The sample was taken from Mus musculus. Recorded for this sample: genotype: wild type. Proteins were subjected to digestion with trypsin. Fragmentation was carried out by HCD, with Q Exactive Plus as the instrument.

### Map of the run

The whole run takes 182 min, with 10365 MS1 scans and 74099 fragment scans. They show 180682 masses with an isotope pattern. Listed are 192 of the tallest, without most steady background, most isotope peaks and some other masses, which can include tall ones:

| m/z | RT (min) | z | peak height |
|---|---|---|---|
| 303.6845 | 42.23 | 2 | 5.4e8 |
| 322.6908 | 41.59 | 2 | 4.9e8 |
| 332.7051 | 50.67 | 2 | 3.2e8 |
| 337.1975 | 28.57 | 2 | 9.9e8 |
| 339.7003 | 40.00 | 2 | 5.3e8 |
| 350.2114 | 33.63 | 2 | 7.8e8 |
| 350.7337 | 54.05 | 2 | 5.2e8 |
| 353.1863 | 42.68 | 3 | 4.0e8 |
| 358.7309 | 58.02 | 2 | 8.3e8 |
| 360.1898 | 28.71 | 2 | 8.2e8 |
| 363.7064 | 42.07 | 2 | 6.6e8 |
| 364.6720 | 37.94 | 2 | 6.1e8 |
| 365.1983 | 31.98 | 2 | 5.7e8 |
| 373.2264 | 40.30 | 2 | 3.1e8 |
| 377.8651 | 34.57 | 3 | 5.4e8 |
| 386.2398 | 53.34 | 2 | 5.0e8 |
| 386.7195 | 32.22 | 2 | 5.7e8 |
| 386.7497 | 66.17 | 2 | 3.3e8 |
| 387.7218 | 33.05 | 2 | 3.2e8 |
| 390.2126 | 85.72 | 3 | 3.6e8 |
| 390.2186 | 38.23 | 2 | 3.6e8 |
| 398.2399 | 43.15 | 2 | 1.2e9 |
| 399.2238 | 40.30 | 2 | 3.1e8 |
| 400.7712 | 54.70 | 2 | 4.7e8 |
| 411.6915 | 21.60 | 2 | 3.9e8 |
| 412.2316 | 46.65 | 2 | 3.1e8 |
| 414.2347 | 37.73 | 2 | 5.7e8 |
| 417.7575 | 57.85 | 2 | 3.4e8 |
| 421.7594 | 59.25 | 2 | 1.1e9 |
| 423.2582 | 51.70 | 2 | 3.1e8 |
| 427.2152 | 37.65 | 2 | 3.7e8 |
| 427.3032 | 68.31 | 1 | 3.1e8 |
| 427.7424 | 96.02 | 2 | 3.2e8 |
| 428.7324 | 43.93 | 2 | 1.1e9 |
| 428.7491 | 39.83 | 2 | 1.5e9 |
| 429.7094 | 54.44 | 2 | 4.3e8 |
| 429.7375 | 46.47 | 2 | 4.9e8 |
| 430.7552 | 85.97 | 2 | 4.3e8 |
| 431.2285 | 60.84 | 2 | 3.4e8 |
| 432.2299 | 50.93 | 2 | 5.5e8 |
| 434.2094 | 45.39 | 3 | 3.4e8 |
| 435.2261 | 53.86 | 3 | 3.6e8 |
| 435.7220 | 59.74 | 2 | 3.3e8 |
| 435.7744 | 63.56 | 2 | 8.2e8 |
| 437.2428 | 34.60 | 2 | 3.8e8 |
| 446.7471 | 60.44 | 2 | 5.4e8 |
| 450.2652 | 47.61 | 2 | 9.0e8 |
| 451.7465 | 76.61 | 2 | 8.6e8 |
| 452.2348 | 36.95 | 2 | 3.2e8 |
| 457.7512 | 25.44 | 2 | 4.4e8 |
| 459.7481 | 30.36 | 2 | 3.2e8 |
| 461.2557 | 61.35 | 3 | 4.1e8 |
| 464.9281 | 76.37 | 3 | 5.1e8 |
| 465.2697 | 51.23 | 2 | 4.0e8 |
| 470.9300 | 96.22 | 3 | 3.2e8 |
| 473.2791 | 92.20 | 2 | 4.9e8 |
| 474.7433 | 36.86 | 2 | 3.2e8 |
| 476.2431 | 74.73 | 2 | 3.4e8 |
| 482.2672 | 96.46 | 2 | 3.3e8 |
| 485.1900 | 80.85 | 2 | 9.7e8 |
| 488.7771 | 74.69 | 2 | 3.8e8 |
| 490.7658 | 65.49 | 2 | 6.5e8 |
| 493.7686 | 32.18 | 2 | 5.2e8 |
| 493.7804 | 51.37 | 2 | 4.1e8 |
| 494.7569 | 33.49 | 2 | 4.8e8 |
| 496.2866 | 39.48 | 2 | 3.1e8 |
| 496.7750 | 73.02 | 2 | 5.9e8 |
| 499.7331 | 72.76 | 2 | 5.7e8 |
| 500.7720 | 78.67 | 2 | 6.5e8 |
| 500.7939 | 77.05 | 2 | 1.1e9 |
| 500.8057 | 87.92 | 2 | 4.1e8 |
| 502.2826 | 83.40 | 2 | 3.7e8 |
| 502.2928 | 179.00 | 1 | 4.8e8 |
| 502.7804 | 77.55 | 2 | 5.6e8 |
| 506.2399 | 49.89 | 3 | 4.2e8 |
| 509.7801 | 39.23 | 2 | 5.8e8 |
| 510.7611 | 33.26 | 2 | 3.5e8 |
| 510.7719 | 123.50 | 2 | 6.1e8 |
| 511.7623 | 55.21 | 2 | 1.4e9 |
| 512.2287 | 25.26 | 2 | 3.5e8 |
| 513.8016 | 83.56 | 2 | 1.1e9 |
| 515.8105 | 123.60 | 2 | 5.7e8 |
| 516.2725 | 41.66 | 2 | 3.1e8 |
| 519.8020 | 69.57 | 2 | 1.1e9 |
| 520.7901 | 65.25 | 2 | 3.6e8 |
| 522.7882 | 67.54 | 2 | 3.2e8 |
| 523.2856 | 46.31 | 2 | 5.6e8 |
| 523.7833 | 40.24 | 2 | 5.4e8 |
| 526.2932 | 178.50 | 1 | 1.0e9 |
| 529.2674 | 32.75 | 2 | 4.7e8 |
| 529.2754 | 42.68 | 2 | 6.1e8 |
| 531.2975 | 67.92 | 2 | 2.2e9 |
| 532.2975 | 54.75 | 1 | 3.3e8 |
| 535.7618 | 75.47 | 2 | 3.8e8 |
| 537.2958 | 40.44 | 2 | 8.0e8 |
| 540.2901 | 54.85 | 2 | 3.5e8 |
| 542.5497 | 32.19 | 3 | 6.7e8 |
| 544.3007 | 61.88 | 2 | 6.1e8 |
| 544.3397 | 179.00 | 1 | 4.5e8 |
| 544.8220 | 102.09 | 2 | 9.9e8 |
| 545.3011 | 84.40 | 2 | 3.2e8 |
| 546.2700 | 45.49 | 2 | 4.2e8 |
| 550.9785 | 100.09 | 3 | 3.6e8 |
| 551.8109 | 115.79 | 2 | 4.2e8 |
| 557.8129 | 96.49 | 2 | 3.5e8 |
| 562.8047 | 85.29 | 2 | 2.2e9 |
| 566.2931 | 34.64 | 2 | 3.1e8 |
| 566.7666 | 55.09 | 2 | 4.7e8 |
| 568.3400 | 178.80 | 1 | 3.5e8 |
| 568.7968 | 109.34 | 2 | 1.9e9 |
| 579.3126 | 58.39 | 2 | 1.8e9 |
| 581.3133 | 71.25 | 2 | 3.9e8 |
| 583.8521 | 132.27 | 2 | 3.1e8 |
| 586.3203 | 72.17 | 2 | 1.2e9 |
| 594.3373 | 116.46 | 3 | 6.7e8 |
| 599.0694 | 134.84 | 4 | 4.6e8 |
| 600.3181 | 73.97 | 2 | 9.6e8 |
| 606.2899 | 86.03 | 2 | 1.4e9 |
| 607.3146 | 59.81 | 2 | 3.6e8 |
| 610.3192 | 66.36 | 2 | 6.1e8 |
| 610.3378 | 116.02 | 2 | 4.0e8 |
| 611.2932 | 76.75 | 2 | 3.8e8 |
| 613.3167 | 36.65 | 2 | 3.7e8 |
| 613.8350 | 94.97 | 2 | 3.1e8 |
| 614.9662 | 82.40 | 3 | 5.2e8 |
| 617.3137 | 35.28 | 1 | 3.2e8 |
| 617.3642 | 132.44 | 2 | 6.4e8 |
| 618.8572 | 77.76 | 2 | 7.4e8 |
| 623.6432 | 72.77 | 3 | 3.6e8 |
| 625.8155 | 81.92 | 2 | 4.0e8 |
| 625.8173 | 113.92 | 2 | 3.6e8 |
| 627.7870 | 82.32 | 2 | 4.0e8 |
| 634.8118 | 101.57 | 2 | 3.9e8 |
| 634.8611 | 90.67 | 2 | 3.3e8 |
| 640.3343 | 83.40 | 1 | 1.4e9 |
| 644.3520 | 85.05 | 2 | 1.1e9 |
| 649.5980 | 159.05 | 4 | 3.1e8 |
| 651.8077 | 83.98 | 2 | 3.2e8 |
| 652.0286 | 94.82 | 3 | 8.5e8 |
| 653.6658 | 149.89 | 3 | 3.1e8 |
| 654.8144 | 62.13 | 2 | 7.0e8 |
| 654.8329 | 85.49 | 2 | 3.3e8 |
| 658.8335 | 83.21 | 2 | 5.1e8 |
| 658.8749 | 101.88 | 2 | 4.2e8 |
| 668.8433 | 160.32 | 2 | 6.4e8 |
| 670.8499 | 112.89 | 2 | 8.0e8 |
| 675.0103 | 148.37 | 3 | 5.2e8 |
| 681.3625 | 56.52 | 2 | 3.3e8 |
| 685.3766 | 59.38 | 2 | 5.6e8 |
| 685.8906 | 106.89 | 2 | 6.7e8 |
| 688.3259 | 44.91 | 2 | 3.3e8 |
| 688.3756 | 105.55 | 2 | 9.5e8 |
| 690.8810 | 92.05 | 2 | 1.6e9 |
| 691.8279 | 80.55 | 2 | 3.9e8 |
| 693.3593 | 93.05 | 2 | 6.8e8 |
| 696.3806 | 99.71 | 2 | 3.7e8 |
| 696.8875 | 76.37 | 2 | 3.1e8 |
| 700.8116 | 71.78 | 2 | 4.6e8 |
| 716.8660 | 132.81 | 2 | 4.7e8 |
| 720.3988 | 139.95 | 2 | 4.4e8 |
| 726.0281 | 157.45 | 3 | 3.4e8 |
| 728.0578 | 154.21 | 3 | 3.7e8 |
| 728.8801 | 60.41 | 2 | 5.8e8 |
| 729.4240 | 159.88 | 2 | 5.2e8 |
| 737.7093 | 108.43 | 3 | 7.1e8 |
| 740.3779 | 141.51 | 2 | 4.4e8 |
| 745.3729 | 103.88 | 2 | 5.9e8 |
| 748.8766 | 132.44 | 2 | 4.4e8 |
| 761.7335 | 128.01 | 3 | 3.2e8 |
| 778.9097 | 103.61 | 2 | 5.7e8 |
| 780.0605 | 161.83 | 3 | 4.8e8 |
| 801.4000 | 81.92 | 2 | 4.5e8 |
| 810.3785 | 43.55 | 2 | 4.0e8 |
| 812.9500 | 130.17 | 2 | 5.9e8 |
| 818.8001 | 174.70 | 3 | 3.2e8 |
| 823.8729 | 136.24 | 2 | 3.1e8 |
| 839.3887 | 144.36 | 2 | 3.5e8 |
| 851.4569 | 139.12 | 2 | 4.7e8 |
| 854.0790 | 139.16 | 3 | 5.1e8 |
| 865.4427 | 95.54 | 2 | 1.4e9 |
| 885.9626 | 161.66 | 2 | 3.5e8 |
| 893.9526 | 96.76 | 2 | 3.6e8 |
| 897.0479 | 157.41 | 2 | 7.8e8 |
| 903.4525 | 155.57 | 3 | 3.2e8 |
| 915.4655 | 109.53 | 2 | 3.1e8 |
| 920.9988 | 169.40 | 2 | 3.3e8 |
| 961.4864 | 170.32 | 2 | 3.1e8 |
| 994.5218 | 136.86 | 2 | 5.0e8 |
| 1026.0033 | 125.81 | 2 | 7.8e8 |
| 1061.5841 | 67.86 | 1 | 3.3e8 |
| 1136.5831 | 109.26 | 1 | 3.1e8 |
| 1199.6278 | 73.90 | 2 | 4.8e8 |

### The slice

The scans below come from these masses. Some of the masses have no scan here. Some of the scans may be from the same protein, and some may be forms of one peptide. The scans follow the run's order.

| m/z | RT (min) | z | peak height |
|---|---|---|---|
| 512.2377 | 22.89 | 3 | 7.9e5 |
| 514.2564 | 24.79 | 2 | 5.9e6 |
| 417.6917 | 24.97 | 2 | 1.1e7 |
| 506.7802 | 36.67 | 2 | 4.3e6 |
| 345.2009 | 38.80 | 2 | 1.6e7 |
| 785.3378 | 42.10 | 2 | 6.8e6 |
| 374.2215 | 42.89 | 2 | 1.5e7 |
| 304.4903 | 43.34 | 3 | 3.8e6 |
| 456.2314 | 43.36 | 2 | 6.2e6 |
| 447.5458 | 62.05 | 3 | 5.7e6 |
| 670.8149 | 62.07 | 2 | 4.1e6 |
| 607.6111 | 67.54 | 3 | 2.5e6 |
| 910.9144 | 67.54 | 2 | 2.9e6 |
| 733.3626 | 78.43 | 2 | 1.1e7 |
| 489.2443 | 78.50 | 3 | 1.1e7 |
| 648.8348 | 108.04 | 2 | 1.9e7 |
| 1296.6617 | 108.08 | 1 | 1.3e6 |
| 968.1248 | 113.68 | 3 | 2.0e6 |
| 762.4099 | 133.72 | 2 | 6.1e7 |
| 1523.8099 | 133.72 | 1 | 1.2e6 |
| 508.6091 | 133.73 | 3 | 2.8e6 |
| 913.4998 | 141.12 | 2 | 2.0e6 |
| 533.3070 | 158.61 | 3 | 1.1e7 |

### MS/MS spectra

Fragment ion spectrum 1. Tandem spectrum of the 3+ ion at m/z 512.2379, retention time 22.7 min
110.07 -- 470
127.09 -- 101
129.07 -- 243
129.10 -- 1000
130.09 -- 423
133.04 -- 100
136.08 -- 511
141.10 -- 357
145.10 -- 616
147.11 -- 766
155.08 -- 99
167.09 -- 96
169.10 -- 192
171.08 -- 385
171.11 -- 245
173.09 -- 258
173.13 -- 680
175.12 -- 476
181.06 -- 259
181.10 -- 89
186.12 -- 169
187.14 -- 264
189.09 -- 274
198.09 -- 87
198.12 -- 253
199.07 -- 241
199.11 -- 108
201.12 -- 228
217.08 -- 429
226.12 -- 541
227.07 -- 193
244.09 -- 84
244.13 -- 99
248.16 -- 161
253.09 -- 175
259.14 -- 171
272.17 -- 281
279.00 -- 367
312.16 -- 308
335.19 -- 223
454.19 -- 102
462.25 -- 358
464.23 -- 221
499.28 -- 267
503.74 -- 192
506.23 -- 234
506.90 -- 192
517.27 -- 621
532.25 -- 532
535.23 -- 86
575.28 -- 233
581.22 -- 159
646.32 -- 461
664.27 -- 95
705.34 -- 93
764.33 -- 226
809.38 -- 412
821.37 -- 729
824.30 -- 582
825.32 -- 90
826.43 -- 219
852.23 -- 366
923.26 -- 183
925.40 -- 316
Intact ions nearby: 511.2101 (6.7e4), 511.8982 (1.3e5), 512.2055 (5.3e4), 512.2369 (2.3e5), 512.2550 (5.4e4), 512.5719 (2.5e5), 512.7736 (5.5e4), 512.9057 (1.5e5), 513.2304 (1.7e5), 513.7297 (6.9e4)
Ions assigned: y1 +K 147.11; y2 +T 248.16; y3 +S 335.19; y4 +E 464.23; y7 +GNE 764.33; y8 +G 821.37; y9^2 +K(cam) 503.74; y10^2 +G 532.25; y12^2 +DL 646.32; b2 +QD 244.09; y1-H2O 129.10; y1-NH3 130.09; y5-H2O 575.28; b2-NH3 227.07; b4-H2O 454.19; b9-NH3 925.40; prec-H2O^3 506.23
Suggested sequence: QDDLGK(cam)GGNEESTK
ID confidence: 75%

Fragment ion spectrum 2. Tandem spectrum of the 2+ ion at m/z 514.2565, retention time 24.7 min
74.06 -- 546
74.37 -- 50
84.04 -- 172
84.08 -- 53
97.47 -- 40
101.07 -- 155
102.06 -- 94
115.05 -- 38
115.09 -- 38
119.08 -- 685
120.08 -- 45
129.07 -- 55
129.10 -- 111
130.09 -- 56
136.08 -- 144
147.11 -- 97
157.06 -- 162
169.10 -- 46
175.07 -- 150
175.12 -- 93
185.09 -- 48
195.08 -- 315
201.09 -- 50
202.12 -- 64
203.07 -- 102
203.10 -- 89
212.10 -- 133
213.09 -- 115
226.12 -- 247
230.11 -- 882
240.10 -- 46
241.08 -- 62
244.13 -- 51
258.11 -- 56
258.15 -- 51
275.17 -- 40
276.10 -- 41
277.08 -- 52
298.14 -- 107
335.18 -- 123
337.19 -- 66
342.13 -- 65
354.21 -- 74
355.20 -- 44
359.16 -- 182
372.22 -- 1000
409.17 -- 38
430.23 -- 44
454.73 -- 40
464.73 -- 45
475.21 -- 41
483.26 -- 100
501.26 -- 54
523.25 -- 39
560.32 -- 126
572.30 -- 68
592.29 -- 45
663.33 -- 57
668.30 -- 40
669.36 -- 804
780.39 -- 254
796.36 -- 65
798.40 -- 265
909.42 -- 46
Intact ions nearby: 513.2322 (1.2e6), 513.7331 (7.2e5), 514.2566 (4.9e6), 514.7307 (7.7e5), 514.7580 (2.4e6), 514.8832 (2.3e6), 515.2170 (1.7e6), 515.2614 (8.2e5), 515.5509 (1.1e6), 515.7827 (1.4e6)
Ions assigned: y1 +K 147.11; y2 +Q 275.17; y3 +P 372.22; y4 +E 501.26; y5 +A 572.30; y6 +P 669.36; y6^2 335.18; y7 +E 798.40; b2 +TQ 230.11; b3 +E 359.16; y1-H2O 129.10; y1-NH3 130.09; y2-NH3 258.15; y3-H2O 354.21; y3-NH3 355.20; y4-H2O 483.26; y7-H2O 780.39; y8-H2O^2 454.73; b2-H2O 212.10; b2-NH3 213.09; b3-NH3 342.13; a1 74.06; a2 202.12; PA internal 169.10; AE internal 201.09; PQ internal 226.12; QE-H2O internal 240.10; QE internal 258.11; EPA internal 298.14; PAEPQ internal 523.25; immonium E-H2O 84.04; immonium K-NH3 84.08; immonium Q 101.07; immonium E 102.06
Suggested sequence: TQEPAEPQK
ID confidence: 99%

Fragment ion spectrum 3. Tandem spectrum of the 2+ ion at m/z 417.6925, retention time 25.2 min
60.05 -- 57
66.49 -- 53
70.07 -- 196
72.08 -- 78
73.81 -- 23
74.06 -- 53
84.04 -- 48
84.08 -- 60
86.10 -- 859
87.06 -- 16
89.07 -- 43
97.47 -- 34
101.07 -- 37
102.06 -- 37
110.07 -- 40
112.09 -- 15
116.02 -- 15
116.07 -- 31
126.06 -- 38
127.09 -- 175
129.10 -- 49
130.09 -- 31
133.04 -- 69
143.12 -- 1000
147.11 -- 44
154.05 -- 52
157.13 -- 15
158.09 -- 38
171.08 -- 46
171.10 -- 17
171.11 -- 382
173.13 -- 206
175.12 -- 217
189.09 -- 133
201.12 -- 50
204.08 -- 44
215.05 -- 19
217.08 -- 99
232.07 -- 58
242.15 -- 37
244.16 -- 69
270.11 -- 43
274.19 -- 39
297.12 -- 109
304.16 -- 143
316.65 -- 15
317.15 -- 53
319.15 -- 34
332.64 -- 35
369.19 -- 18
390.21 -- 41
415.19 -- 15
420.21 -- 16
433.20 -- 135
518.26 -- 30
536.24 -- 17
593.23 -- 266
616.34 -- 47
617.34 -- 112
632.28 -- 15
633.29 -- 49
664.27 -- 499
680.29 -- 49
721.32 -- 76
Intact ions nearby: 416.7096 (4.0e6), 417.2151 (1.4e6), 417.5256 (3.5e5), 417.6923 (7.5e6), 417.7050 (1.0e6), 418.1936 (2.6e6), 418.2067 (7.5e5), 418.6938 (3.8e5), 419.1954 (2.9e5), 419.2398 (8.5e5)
Ions assigned: y1 +R 175.12; y2 +E 304.16; y3 +E 433.20; y4 +C(cam) 593.23; y4^2 297.12; y5 +A 664.27; y5^2 332.64; b2 +GL 171.11; b3 +A 242.15; y1-NH3 158.09; y3-H2O 415.19; a2 143.12; AC(cam)-CO internal 204.08; AC(cam) internal 232.07; immonium E-H2O 84.04; immonium L/I 86.10; immonium E 102.06; immonium R-NH3 112.09; immonium C(cam) 133.04
Suggested sequence: GLAC(cam)EER
ID confidence: 98%

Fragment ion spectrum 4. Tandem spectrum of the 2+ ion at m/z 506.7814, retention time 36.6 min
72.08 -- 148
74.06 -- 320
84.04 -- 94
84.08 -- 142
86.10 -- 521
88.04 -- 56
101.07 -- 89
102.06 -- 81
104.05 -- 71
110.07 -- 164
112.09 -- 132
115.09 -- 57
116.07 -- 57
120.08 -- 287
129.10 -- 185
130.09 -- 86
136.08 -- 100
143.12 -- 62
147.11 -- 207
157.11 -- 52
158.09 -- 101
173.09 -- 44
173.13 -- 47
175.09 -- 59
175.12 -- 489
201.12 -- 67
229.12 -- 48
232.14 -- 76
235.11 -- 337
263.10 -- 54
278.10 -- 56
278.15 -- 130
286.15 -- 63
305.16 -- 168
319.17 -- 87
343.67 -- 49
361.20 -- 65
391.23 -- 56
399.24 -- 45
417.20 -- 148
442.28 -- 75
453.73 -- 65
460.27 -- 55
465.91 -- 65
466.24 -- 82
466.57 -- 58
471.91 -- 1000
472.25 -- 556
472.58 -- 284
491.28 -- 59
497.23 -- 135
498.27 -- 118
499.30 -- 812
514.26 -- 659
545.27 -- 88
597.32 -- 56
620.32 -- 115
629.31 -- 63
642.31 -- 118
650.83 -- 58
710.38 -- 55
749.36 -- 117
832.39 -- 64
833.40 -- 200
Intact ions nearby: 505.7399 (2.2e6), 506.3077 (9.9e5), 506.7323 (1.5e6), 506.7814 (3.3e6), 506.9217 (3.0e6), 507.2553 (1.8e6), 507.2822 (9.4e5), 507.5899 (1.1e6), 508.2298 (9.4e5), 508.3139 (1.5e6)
Ions assigned: y1 +R 175.12; y4 +PVQ 499.30; b3 +RLE 399.24; b4 +D 514.26; b6 +PV 710.38; y1-H2O 157.11; y1-NH3 158.09; y2-NH3 286.15; b4-NH3 497.23; prec-NH3^2 498.27; immonium V 72.08; immonium E-H2O 84.04; immonium L/I 86.10; immonium D 88.04; immonium Q 101.07; immonium E 102.06; immonium R-NH3 112.09
Suggested sequence: RLEDPVQR
ID confidence: 99%

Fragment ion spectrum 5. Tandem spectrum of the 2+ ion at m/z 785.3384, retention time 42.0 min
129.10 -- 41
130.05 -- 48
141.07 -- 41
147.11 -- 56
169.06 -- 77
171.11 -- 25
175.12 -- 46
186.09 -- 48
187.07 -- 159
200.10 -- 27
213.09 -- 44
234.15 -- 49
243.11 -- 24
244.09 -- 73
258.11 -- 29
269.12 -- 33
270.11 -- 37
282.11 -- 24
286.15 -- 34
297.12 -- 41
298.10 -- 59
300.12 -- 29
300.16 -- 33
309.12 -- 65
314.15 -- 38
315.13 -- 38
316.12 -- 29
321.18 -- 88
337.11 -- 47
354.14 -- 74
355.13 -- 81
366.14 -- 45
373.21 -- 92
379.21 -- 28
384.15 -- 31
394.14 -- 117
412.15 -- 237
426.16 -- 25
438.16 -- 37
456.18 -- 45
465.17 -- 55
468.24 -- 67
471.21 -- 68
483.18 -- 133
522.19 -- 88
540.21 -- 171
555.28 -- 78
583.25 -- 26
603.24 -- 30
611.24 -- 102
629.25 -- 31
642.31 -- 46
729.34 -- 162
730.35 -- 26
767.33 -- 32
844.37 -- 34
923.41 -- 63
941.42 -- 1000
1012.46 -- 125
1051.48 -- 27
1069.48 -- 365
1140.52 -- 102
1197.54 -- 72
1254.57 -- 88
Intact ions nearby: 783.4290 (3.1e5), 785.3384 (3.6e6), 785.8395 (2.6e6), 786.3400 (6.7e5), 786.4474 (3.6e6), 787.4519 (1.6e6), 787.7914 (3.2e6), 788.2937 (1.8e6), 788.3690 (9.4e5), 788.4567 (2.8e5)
Ions assigned: y1 +K 147.11; y2 +S 234.15; y3 +S 321.18; y4 +F 468.24; y5 +S 555.28; y6 +S 642.31; y7 +S 729.34; y8 +D 844.37; y9 +P 941.42; y9^2 471.21; y10 +A 1012.46; y11 +G 1069.48; y12 +A 1140.52; y13 +G 1197.54; y14 +G 1254.57; b2 +EG 187.07; b3 +E 316.12; b8 629.25; y1-H2O 129.10; y9-H2O 923.41; y11-H2O 1051.48; b2-H2O 169.06; b3-H2O 298.10; b4-H2O 355.13; b5-H2O 412.15; b6-H2O 483.18; b7-H2O 540.21; b8-H2O 611.24; GGA internal 186.09; AGA internal 200.10; PD internal 213.09; GGAG internal 243.11; GEG internal 244.09; PDS-H2O internal 282.11; PDS internal 300.12; EGGA internal 315.13
Suggested sequence: EGEGGAGAPDSSSFSSK
ID confidence: 99%

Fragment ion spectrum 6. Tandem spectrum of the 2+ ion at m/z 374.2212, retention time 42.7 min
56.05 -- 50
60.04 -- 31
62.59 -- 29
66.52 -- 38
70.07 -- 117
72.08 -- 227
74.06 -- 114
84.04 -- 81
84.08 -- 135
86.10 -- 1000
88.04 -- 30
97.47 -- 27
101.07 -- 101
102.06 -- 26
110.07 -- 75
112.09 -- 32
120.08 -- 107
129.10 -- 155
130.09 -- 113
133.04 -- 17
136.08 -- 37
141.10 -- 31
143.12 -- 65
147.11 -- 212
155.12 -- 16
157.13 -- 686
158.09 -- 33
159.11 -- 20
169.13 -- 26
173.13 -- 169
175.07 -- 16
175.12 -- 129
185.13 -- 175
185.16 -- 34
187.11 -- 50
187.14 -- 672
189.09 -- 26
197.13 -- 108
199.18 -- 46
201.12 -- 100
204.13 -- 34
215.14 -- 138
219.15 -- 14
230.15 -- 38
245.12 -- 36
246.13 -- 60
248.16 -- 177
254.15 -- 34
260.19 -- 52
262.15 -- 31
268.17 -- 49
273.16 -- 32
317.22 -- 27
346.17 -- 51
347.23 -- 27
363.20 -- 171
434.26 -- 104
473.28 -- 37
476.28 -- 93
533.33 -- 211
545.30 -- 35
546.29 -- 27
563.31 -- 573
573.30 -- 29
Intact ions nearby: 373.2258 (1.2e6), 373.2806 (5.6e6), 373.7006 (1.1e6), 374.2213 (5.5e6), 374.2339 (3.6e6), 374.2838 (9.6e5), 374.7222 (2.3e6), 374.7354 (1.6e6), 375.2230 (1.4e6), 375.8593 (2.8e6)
Ions assigned: y1 +R 175.12; y2 +S 262.15; y3 +T 363.20; y4 +I 476.28; y5 +S 563.31; b2 +AL 185.13; y1-NH3 158.09; y2-NH3 245.12; y3-NH3 346.17; y5-H2O 545.30; y5-NH3 546.29; y5-H2O^2 273.16; b3-H2O 254.15; a2 157.13; LS-CO internal 173.13; IT-CO internal 187.14; TS internal 189.09; IT-H2O internal 197.13; LS internal 201.12; IT internal 215.14; immonium S 60.04; immonium T 74.06; immonium L/I 86.10; immonium R-NH3 112.09
Suggested sequence: ALSITSR
ID confidence: 80%
Close rivals: LASLTSR - 15%
The evidence is split between these peptides.

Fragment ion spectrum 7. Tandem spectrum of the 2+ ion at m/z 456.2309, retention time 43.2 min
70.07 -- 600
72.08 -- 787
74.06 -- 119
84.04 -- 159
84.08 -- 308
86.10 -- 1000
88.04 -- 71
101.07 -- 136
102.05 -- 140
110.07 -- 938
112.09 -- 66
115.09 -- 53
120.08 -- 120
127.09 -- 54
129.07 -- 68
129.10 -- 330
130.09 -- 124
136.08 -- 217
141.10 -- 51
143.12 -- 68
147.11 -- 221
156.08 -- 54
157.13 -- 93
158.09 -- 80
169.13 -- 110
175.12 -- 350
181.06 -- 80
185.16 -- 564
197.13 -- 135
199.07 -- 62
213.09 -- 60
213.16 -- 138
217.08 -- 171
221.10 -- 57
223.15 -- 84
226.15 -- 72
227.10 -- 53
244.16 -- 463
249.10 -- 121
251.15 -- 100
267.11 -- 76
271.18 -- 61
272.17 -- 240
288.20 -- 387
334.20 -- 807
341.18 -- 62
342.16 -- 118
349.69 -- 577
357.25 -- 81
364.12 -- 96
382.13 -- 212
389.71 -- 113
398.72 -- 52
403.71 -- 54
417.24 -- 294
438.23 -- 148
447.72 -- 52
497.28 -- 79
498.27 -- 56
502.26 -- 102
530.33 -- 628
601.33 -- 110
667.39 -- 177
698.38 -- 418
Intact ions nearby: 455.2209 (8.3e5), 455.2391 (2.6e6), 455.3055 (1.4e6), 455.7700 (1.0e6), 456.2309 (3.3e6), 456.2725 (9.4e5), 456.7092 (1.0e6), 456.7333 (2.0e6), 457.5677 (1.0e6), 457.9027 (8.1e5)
Ions assigned: y1 +R 175.12; y2 +L 288.20; y3 +E 417.24; y4 +L 530.33; y5 +H 667.39; y5^2 334.20; y6^2 +E 398.72; b3 +DEH 382.13; y1-NH3 158.09; y2-NH3 271.18; y6-H2O^2 389.71; b3-H2O 364.12; a1 88.04; a2 217.08; prec-NH3^2 447.72; HL-CO internal 223.15; EH-H2O internal 249.10; HL internal 251.15; EH internal 267.11; immonium E-H2O 84.04; immonium L/I 86.10; immonium E 102.05; immonium H 110.07; immonium R-NH3 112.09
Suggested sequence: DEHLELR
ID confidence: 99%

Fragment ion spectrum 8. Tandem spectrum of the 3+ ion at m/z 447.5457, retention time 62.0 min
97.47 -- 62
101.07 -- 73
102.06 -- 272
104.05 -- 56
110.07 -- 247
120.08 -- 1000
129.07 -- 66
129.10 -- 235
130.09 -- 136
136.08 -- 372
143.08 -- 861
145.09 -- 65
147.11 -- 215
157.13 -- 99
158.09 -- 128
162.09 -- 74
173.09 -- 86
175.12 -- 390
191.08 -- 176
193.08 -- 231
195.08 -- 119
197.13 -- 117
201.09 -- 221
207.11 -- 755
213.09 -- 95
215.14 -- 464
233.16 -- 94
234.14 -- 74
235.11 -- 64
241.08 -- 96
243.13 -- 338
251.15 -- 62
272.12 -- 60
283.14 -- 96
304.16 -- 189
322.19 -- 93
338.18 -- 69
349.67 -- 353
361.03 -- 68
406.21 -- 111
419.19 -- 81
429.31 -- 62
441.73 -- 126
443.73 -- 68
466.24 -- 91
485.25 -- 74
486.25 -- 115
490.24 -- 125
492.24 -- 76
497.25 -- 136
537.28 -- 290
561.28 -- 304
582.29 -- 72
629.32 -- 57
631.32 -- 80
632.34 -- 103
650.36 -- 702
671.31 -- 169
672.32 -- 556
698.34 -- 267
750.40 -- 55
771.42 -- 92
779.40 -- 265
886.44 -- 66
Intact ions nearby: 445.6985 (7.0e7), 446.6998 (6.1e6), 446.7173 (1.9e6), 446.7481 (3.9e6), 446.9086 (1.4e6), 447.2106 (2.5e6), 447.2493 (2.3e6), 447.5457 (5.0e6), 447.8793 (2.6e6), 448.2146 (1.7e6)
Ions assigned: y1 +R 175.12; y2 +E 304.16; y3 +W 490.24; y4 +A 561.28; y5 +H 698.34; y5^2 349.67; y6^2 +L 406.21; y7^2 +A 441.73; y1-NH3 158.09; y8-H2O^2 497.25; b2-H2O 241.08; a1 102.06; AEA internal 272.12; ALH internal 322.19; immonium H 110.07
Suggested sequence: EEAEALHAWER
ID confidence: 99%

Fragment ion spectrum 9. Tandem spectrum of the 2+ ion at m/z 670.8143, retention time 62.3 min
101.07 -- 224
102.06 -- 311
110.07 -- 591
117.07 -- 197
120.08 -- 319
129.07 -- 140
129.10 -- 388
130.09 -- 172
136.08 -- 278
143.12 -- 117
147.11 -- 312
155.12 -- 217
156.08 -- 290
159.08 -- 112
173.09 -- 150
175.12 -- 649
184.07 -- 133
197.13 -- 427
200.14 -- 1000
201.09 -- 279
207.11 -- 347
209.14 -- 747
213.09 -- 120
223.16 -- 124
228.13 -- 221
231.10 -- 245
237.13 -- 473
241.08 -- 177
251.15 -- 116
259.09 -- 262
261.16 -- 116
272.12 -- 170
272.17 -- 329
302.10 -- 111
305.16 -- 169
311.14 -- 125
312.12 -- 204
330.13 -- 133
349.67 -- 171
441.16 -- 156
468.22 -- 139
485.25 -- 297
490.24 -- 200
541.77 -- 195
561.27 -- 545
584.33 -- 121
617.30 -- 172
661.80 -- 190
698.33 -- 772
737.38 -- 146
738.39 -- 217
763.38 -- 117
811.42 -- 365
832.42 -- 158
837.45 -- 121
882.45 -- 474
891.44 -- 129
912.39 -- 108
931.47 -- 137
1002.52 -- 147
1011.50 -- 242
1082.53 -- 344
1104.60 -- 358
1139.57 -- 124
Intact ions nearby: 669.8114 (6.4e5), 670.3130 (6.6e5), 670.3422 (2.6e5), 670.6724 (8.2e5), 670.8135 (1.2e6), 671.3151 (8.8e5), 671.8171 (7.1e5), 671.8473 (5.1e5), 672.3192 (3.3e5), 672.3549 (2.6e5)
Same neutral mass as scan 8, in a different charge state and at about the same time. Shared peaks include scan 8's y1, y3, y4, y5 and y5^2.
Ions assigned: y1 +R 175.12; y3 +WE 490.24; y4 +A 561.27; y5 +H 698.33; y5^2 349.67; y6 +L 811.42; y7 +A 882.45; y8 +E 1011.50; y9 +A 1082.53; y9^2 541.77; b2 +EE 259.09; b3 +A 330.13; b2-H2O 241.08; b3-H2O 312.12; b4-H2O 441.16; a1 102.06; a2 231.10; prec-H2O^2 661.80; AEA internal 272.12; immonium H 110.07
Suggested sequence: EEAEALHAWER
ID confidence: 99%

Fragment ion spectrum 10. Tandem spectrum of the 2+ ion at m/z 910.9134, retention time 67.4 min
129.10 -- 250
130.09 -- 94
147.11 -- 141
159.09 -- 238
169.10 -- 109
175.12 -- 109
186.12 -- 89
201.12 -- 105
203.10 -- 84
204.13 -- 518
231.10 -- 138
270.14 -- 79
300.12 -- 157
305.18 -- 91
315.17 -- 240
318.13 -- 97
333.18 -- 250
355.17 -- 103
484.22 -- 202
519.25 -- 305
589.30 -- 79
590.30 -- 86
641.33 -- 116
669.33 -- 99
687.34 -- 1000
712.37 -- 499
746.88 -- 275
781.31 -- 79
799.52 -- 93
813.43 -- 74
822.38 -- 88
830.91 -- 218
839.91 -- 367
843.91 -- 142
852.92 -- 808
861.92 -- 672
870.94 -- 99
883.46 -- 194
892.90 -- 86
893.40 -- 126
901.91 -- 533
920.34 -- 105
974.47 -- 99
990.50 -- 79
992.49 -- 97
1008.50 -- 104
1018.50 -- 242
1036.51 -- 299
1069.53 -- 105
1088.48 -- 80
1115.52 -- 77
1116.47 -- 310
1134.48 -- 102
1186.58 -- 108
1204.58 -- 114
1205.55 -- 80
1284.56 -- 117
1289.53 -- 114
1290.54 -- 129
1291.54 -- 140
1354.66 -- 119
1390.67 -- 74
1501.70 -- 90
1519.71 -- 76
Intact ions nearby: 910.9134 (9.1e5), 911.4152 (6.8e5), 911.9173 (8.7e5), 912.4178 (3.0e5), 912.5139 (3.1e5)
Ions assigned: y1 +K 147.11; y2 +G 204.13; y3 +E 333.18; y4 +W 519.25; y5 +A 590.30; y6 +P 687.34; y8 +PV 883.46; y10 +GE 1069.53; y13^2 +PTR 712.37; b2 +ET 231.10; b10 1134.48; y1-H2O 129.10; y1-NH3 130.09; y2-H2O 186.12; y3-H2O 315.17; y6-H2O 669.33; y14-H3PO4^2 746.88; b3-H3PO4 300.12; b8-H2O 920.34; b10-H3PO4 1036.51; b10-H2O 1116.47; b12-H2O 1284.56; b13-H3PO4 1390.67; b14-H3PO4 1519.71; a2 203.10; prec-H3PO4^2 861.92; prec-H2O^2 901.91; PA internal 169.10; PAW internal 355.17; PAWE internal 484.22; immonium W 159.09
Suggested sequence: ETS(ph)PTRGEPVPAWEGK
ID confidence: 98%

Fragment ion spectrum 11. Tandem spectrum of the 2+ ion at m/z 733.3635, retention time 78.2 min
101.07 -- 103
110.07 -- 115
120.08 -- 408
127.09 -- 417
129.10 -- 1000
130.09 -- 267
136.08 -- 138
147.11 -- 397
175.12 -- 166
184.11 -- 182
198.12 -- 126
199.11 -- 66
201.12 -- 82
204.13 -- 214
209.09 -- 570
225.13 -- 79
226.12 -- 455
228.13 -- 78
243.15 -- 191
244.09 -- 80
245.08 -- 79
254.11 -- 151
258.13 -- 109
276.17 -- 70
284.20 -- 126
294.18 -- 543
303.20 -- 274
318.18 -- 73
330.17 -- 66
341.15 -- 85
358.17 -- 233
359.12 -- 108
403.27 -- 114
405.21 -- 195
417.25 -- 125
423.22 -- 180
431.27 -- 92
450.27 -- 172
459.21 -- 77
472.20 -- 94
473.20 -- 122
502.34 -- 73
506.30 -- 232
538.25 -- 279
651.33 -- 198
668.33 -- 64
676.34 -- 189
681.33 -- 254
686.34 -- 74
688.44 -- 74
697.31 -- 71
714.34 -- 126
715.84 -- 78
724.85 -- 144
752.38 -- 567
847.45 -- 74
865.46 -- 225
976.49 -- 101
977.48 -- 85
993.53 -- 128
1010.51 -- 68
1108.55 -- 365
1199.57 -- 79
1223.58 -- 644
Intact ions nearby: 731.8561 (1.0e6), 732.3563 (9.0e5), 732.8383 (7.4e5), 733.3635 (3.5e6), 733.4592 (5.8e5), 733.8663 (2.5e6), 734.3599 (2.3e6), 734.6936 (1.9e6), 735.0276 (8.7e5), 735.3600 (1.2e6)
Ions assigned: y1 +K 147.11; y2 +F 294.18; y3 +E 423.22; y4 +D 538.25; y5 +L 651.33; y6 +T 752.38; y7 +I 865.46; y8 +Q 993.53; y9 +D 1108.55; y10 +D 1223.58; y11^2 +K 676.34; b2 +NK 243.15; b3 +D 358.17; b4 +D 473.20; b6 +QI 714.34; y1-H2O 129.10; y1-NH3 130.09; y2-H2O 276.17; y3-H2O 405.21; y7-H2O 847.45; y8-NH3 976.49; b2-H2O 225.13; b2-NH3 226.12; b3-NH3 341.15; b6-NH3 697.31; prec-NH3^2 724.85; DQ internal 244.09; DE internal 245.08; TLD internal 330.17; DDQ internal 359.12; TLDE internal 459.21; DDQI internal 472.20; immonium Q 101.07; immonium F 120.08
Suggested sequence: NKDDQITLDEFK
ID confidence: 99%

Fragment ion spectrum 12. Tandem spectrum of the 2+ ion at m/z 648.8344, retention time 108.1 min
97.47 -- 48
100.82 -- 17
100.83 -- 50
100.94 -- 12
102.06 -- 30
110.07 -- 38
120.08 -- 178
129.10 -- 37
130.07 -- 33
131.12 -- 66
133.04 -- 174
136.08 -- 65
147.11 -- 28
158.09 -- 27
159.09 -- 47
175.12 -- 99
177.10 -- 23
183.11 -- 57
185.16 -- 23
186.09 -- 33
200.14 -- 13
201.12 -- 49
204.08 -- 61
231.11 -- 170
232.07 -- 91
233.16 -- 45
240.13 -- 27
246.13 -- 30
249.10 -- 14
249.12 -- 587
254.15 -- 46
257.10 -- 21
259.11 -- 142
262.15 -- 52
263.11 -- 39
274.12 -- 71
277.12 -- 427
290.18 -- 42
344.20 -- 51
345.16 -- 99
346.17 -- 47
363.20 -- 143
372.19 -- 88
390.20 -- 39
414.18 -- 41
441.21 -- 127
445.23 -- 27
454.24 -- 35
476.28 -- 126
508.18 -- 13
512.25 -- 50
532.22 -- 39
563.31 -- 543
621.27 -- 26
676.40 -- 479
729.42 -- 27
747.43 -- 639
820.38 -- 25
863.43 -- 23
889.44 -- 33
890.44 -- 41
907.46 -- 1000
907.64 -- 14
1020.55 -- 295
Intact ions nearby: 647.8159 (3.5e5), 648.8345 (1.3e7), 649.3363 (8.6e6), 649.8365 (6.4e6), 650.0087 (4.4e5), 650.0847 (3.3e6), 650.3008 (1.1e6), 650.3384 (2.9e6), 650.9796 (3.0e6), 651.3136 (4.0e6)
Ions assigned: y1 +R 175.12; y2 +S 262.15; y3 +T 363.20; y4 +I 476.28; y5 +S 563.31; y6 +L 676.40; y7 +A 747.43; y8 +C(cam) 907.46; y8^2 454.24; y9 +I 1020.55; b2 +EF 277.12; b3 +I 390.20; b5 +C(cam)A 621.27; y1-NH3 158.09; y3-NH3 346.17; y7-H2O 729.42; y8-NH3 890.44; y8-H2O^2 445.23; b2-H2O 259.11; b3-H2O 372.19; b4-H2O 532.22; a1 102.06; a2 249.12; LS-H2O internal 183.11; LS internal 201.12; C(cam)A-CO internal 204.08; C(cam)A internal 232.07; IC(cam)-CO internal 246.13; IC(cam) internal 274.12; IC(cam)A internal 345.16; immonium F 120.08; immonium C(cam) 133.04
Suggested sequence: EFIC(cam)ALSITSR
ID confidence: 99%

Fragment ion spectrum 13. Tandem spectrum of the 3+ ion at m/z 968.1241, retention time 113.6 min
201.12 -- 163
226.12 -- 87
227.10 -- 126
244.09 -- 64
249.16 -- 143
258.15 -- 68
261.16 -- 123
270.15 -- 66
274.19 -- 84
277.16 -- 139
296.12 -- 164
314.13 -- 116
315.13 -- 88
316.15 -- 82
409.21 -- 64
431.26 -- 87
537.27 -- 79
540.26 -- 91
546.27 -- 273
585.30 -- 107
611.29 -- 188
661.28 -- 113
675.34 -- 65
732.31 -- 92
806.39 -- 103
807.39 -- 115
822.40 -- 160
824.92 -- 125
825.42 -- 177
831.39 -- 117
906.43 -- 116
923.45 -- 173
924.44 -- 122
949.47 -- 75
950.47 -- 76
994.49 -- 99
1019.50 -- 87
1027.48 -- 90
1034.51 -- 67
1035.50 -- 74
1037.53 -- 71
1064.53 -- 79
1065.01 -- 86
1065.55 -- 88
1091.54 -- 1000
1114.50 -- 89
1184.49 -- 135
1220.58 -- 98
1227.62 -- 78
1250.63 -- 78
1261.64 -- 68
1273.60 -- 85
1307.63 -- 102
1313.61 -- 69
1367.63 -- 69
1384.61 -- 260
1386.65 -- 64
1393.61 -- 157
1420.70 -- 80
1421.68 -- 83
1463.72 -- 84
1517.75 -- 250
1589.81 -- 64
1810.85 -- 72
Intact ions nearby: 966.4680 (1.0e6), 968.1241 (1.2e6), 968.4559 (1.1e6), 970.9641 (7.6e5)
Ions assigned: b13 1421.68; b16^2 +LYN 906.43; y2-H2O 258.15; y5-NH3^2 316.15; b14-NH3 1517.75
Suggested sequence: SYTVGVTMMHRTGLYNYYDDEKEK picked at isotope +2
ID confidence: 60%
Close rivals: ESFGVDPVTSQNVQYFLDRFYM(ox)SR picked at isotope +1 - 10%
The evidence is split between these peptides.

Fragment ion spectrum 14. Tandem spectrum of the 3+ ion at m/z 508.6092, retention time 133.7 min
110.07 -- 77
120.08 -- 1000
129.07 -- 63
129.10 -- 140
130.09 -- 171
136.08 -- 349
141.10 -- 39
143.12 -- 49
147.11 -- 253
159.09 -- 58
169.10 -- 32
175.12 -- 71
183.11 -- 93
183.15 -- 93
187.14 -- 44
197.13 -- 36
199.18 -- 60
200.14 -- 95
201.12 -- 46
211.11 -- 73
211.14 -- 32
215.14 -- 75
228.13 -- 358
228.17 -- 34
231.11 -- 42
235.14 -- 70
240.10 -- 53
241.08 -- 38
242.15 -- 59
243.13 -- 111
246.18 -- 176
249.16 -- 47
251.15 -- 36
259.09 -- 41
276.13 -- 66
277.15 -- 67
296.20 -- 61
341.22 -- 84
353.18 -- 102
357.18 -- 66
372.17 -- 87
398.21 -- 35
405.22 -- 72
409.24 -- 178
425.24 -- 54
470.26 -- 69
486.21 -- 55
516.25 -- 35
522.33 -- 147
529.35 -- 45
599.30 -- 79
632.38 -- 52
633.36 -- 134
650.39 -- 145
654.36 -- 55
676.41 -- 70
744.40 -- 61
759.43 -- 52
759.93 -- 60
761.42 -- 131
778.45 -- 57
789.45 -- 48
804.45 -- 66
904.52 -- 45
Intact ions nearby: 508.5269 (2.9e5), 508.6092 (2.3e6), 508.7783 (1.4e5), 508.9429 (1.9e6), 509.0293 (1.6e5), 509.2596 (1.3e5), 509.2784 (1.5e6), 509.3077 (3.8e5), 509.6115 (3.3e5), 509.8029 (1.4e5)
Ions assigned: y1 +K 147.11; y2 +V 246.18; y3 +Y 409.24; y4 +L 522.33; y5 +Q 650.39; y6 +Q 778.45; b2 +LN 228.13; b3 +L 341.22; b4 +E 470.26; b5 +E 599.30; y1-H2O 129.10; y1-NH3 130.09; y5-NH3 633.36; y6-NH3 761.42; b2-NH3 211.11; a2 200.14; LE-CO internal 215.14; EE-H2O internal 241.08; QL internal 242.15; LE internal 243.13; LY-CO internal 249.16; EE internal 259.09; FQ internal 276.13; LY internal 277.15; NLE internal 357.18; LEE internal 372.17; QLY internal 405.22; immonium F 120.08; immonium Y 136.08
Suggested sequence: LNLEEFQQLYVK
ID confidence: 99%

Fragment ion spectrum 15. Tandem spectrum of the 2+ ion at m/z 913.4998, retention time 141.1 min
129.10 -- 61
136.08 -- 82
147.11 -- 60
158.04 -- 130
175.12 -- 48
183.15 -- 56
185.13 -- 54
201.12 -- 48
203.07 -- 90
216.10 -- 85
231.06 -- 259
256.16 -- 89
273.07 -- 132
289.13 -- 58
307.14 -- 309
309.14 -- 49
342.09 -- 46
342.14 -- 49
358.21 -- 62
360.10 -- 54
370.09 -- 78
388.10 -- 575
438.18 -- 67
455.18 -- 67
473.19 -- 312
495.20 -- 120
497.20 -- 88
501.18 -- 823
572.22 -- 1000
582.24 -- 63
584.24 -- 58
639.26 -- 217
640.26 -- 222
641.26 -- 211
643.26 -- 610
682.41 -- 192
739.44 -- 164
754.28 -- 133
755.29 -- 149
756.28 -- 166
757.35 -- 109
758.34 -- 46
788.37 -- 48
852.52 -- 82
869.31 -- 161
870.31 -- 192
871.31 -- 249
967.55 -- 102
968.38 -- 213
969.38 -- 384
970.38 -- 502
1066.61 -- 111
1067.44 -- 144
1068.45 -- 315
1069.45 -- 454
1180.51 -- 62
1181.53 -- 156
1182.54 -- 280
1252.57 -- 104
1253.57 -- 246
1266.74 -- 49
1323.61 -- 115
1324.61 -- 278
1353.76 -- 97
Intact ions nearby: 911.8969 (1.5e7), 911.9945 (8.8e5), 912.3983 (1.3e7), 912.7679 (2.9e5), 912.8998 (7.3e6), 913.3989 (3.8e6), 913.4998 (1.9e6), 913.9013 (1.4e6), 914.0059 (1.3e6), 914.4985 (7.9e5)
Ions assigned: y1 +K 147.11; y6 682.41; y7 +G 739.44; y8 +L 852.52; y9 +D 967.55; y10 +V 1066.61; y12 +SL 1266.74; y13 +S 1353.76; b2 +NT 216.10; y1-H2O 129.10; b4-H2O 342.14
Suggested sequence: NTSGLSSLVDLGPPLVEK
ID confidence: 90%

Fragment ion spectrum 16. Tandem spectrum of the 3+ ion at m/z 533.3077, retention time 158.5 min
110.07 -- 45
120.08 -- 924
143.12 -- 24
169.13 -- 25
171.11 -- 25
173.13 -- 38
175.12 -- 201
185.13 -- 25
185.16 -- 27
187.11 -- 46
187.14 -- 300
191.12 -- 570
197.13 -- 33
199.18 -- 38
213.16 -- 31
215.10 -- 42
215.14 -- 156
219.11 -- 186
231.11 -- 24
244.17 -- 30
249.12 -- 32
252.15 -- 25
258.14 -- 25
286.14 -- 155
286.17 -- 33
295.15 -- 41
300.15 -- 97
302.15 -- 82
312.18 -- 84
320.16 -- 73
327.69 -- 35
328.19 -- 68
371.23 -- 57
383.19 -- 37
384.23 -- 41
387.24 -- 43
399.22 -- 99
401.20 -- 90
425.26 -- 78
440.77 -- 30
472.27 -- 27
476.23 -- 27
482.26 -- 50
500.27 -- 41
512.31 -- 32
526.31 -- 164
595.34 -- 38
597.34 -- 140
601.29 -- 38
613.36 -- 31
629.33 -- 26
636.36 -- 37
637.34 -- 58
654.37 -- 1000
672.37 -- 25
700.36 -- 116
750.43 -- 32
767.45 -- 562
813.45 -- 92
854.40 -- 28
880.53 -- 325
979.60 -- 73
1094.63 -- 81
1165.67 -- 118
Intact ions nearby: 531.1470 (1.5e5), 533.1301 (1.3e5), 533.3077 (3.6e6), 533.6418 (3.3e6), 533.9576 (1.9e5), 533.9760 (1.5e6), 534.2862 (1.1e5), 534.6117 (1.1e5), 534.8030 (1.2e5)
Ions assigned: y1 +R 175.12; y2 +H 312.18; y3 +L 425.26; y4 +T 526.31; y5 +A 597.34; y6 +G 654.37; y6^2 327.69; y7 +L 767.45; y7^2 384.23; y8 +L 880.53; y8^2 440.77; y9 +V 979.60; y10 +D 1094.63; y11 +A 1165.67; b2 +AF 219.11; b3 +T 320.16; y2-NH3 295.15; y6-H2O 636.36; y6-NH3 637.34; y7-NH3 750.43; b3-H2O 302.15; b6-H2O 601.29; b7-H2O 700.36; b8-H2O 813.45; a2 191.12; LG-CO internal 143.12; LG internal 171.11; LA internal 185.13; VL-CO internal 185.16; DV-CO internal 187.11; TL-CO internal 187.14; TL-H2O internal 197.13; VL internal 213.16; DV internal 215.10; TL internal 215.14; FT-H2O internal 231.11; FT internal 249.12; ADV internal 286.14; TLA internal 286.17; LAD internal 300.15; DVL internal 328.19; LADV internal 399.22; TLAD internal 401.20; immonium H 110.07; immonium F 120.08
Suggested sequence: AFTLADVLLGATLHR
ID confidence: 99%

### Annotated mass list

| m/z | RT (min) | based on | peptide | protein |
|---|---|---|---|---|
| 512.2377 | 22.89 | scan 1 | QDDLGK(cam)GGNEESTK (uncertain) | Sod1, if the peptide is right |
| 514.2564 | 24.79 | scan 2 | TQEPAEPQK | Map1a |
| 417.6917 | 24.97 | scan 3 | GLAC(cam)EER | Gdap1l1 |
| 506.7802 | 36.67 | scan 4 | RLEDPVQR | Skt |
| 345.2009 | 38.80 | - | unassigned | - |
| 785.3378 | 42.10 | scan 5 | EGEGGAGAPDSSSFSSK | Map1a |
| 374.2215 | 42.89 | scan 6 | ALSITSR (uncertain) | Vsnl1, if the peptide is right |
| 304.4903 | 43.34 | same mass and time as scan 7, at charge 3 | DEHLELR | Map1a |
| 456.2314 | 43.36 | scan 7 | DEHLELR | Map1a |
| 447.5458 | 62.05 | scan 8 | EEAEALHAWER | Map1a |
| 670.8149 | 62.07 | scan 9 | EEAEALHAWER | Map1a |
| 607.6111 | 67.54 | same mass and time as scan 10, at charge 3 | ETS(ph)PTRGEPVPAWEGK | Map1a |
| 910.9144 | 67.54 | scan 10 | ETS(ph)PTRGEPVPAWEGK | Map1a |
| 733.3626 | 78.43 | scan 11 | NKDDQITLDEFK | Vsnl1 |
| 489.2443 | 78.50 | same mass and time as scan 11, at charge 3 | NKDDQITLDEFK | Vsnl1 |
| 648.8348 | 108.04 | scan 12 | EFIC(cam)ALSITSR | Vsnl1 |
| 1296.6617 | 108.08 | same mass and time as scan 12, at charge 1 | EFIC(cam)ALSITSR | Vsnl1 |
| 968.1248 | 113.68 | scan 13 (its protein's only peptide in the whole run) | SYTVGVTMMHRTGLYNYYDDEKEK picked at isotope +2 (uncertain) | Serpinh1, if the peptide is right (rests on one peptide) |
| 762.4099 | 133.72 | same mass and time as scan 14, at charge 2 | LNLEEFQQLYVK | Vsnl1 |
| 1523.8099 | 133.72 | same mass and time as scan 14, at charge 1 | LNLEEFQQLYVK | Vsnl1 |
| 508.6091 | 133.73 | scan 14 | LNLEEFQQLYVK | Vsnl1 |
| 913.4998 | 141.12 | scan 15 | NTSGLSSLVDLGPPLVEK | Skt |
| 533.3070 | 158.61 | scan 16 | AFTLADVLLGATLHR | Gdap1l1 |

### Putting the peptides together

- Scans 2, 5, 7, 8, 9 and 10: 5 peptides of Microtubule-associated protein 1A (Map1a, Q9QYR6). These scans cover residues 1113-1121, 1463-1469, 1632-1647, 1888-1904 and 2358-2368 of its 2776 residues.
- Scans 3 and 16: 2 peptides of Ganglioside-induced differentiation-associated protein 1-like 1 (Gdap1l1, Q8VE33). These scans cover residues 72-78 and 268-282 of its 370 residues.
- Scans 4 and 15: 2 peptides of Sickle tail protein (Skt, A2AQ25). These scans cover residues 526-543 and 695-702 of its 1946 residues.
- Scans 11, 12 and 14: 3 peptides of Visinin-like protein 1 (Vsnl1, P62761). These scans cover residues 43-54, 84-94 and 161-172 of its 191 residues. Scan 6 may belong here too.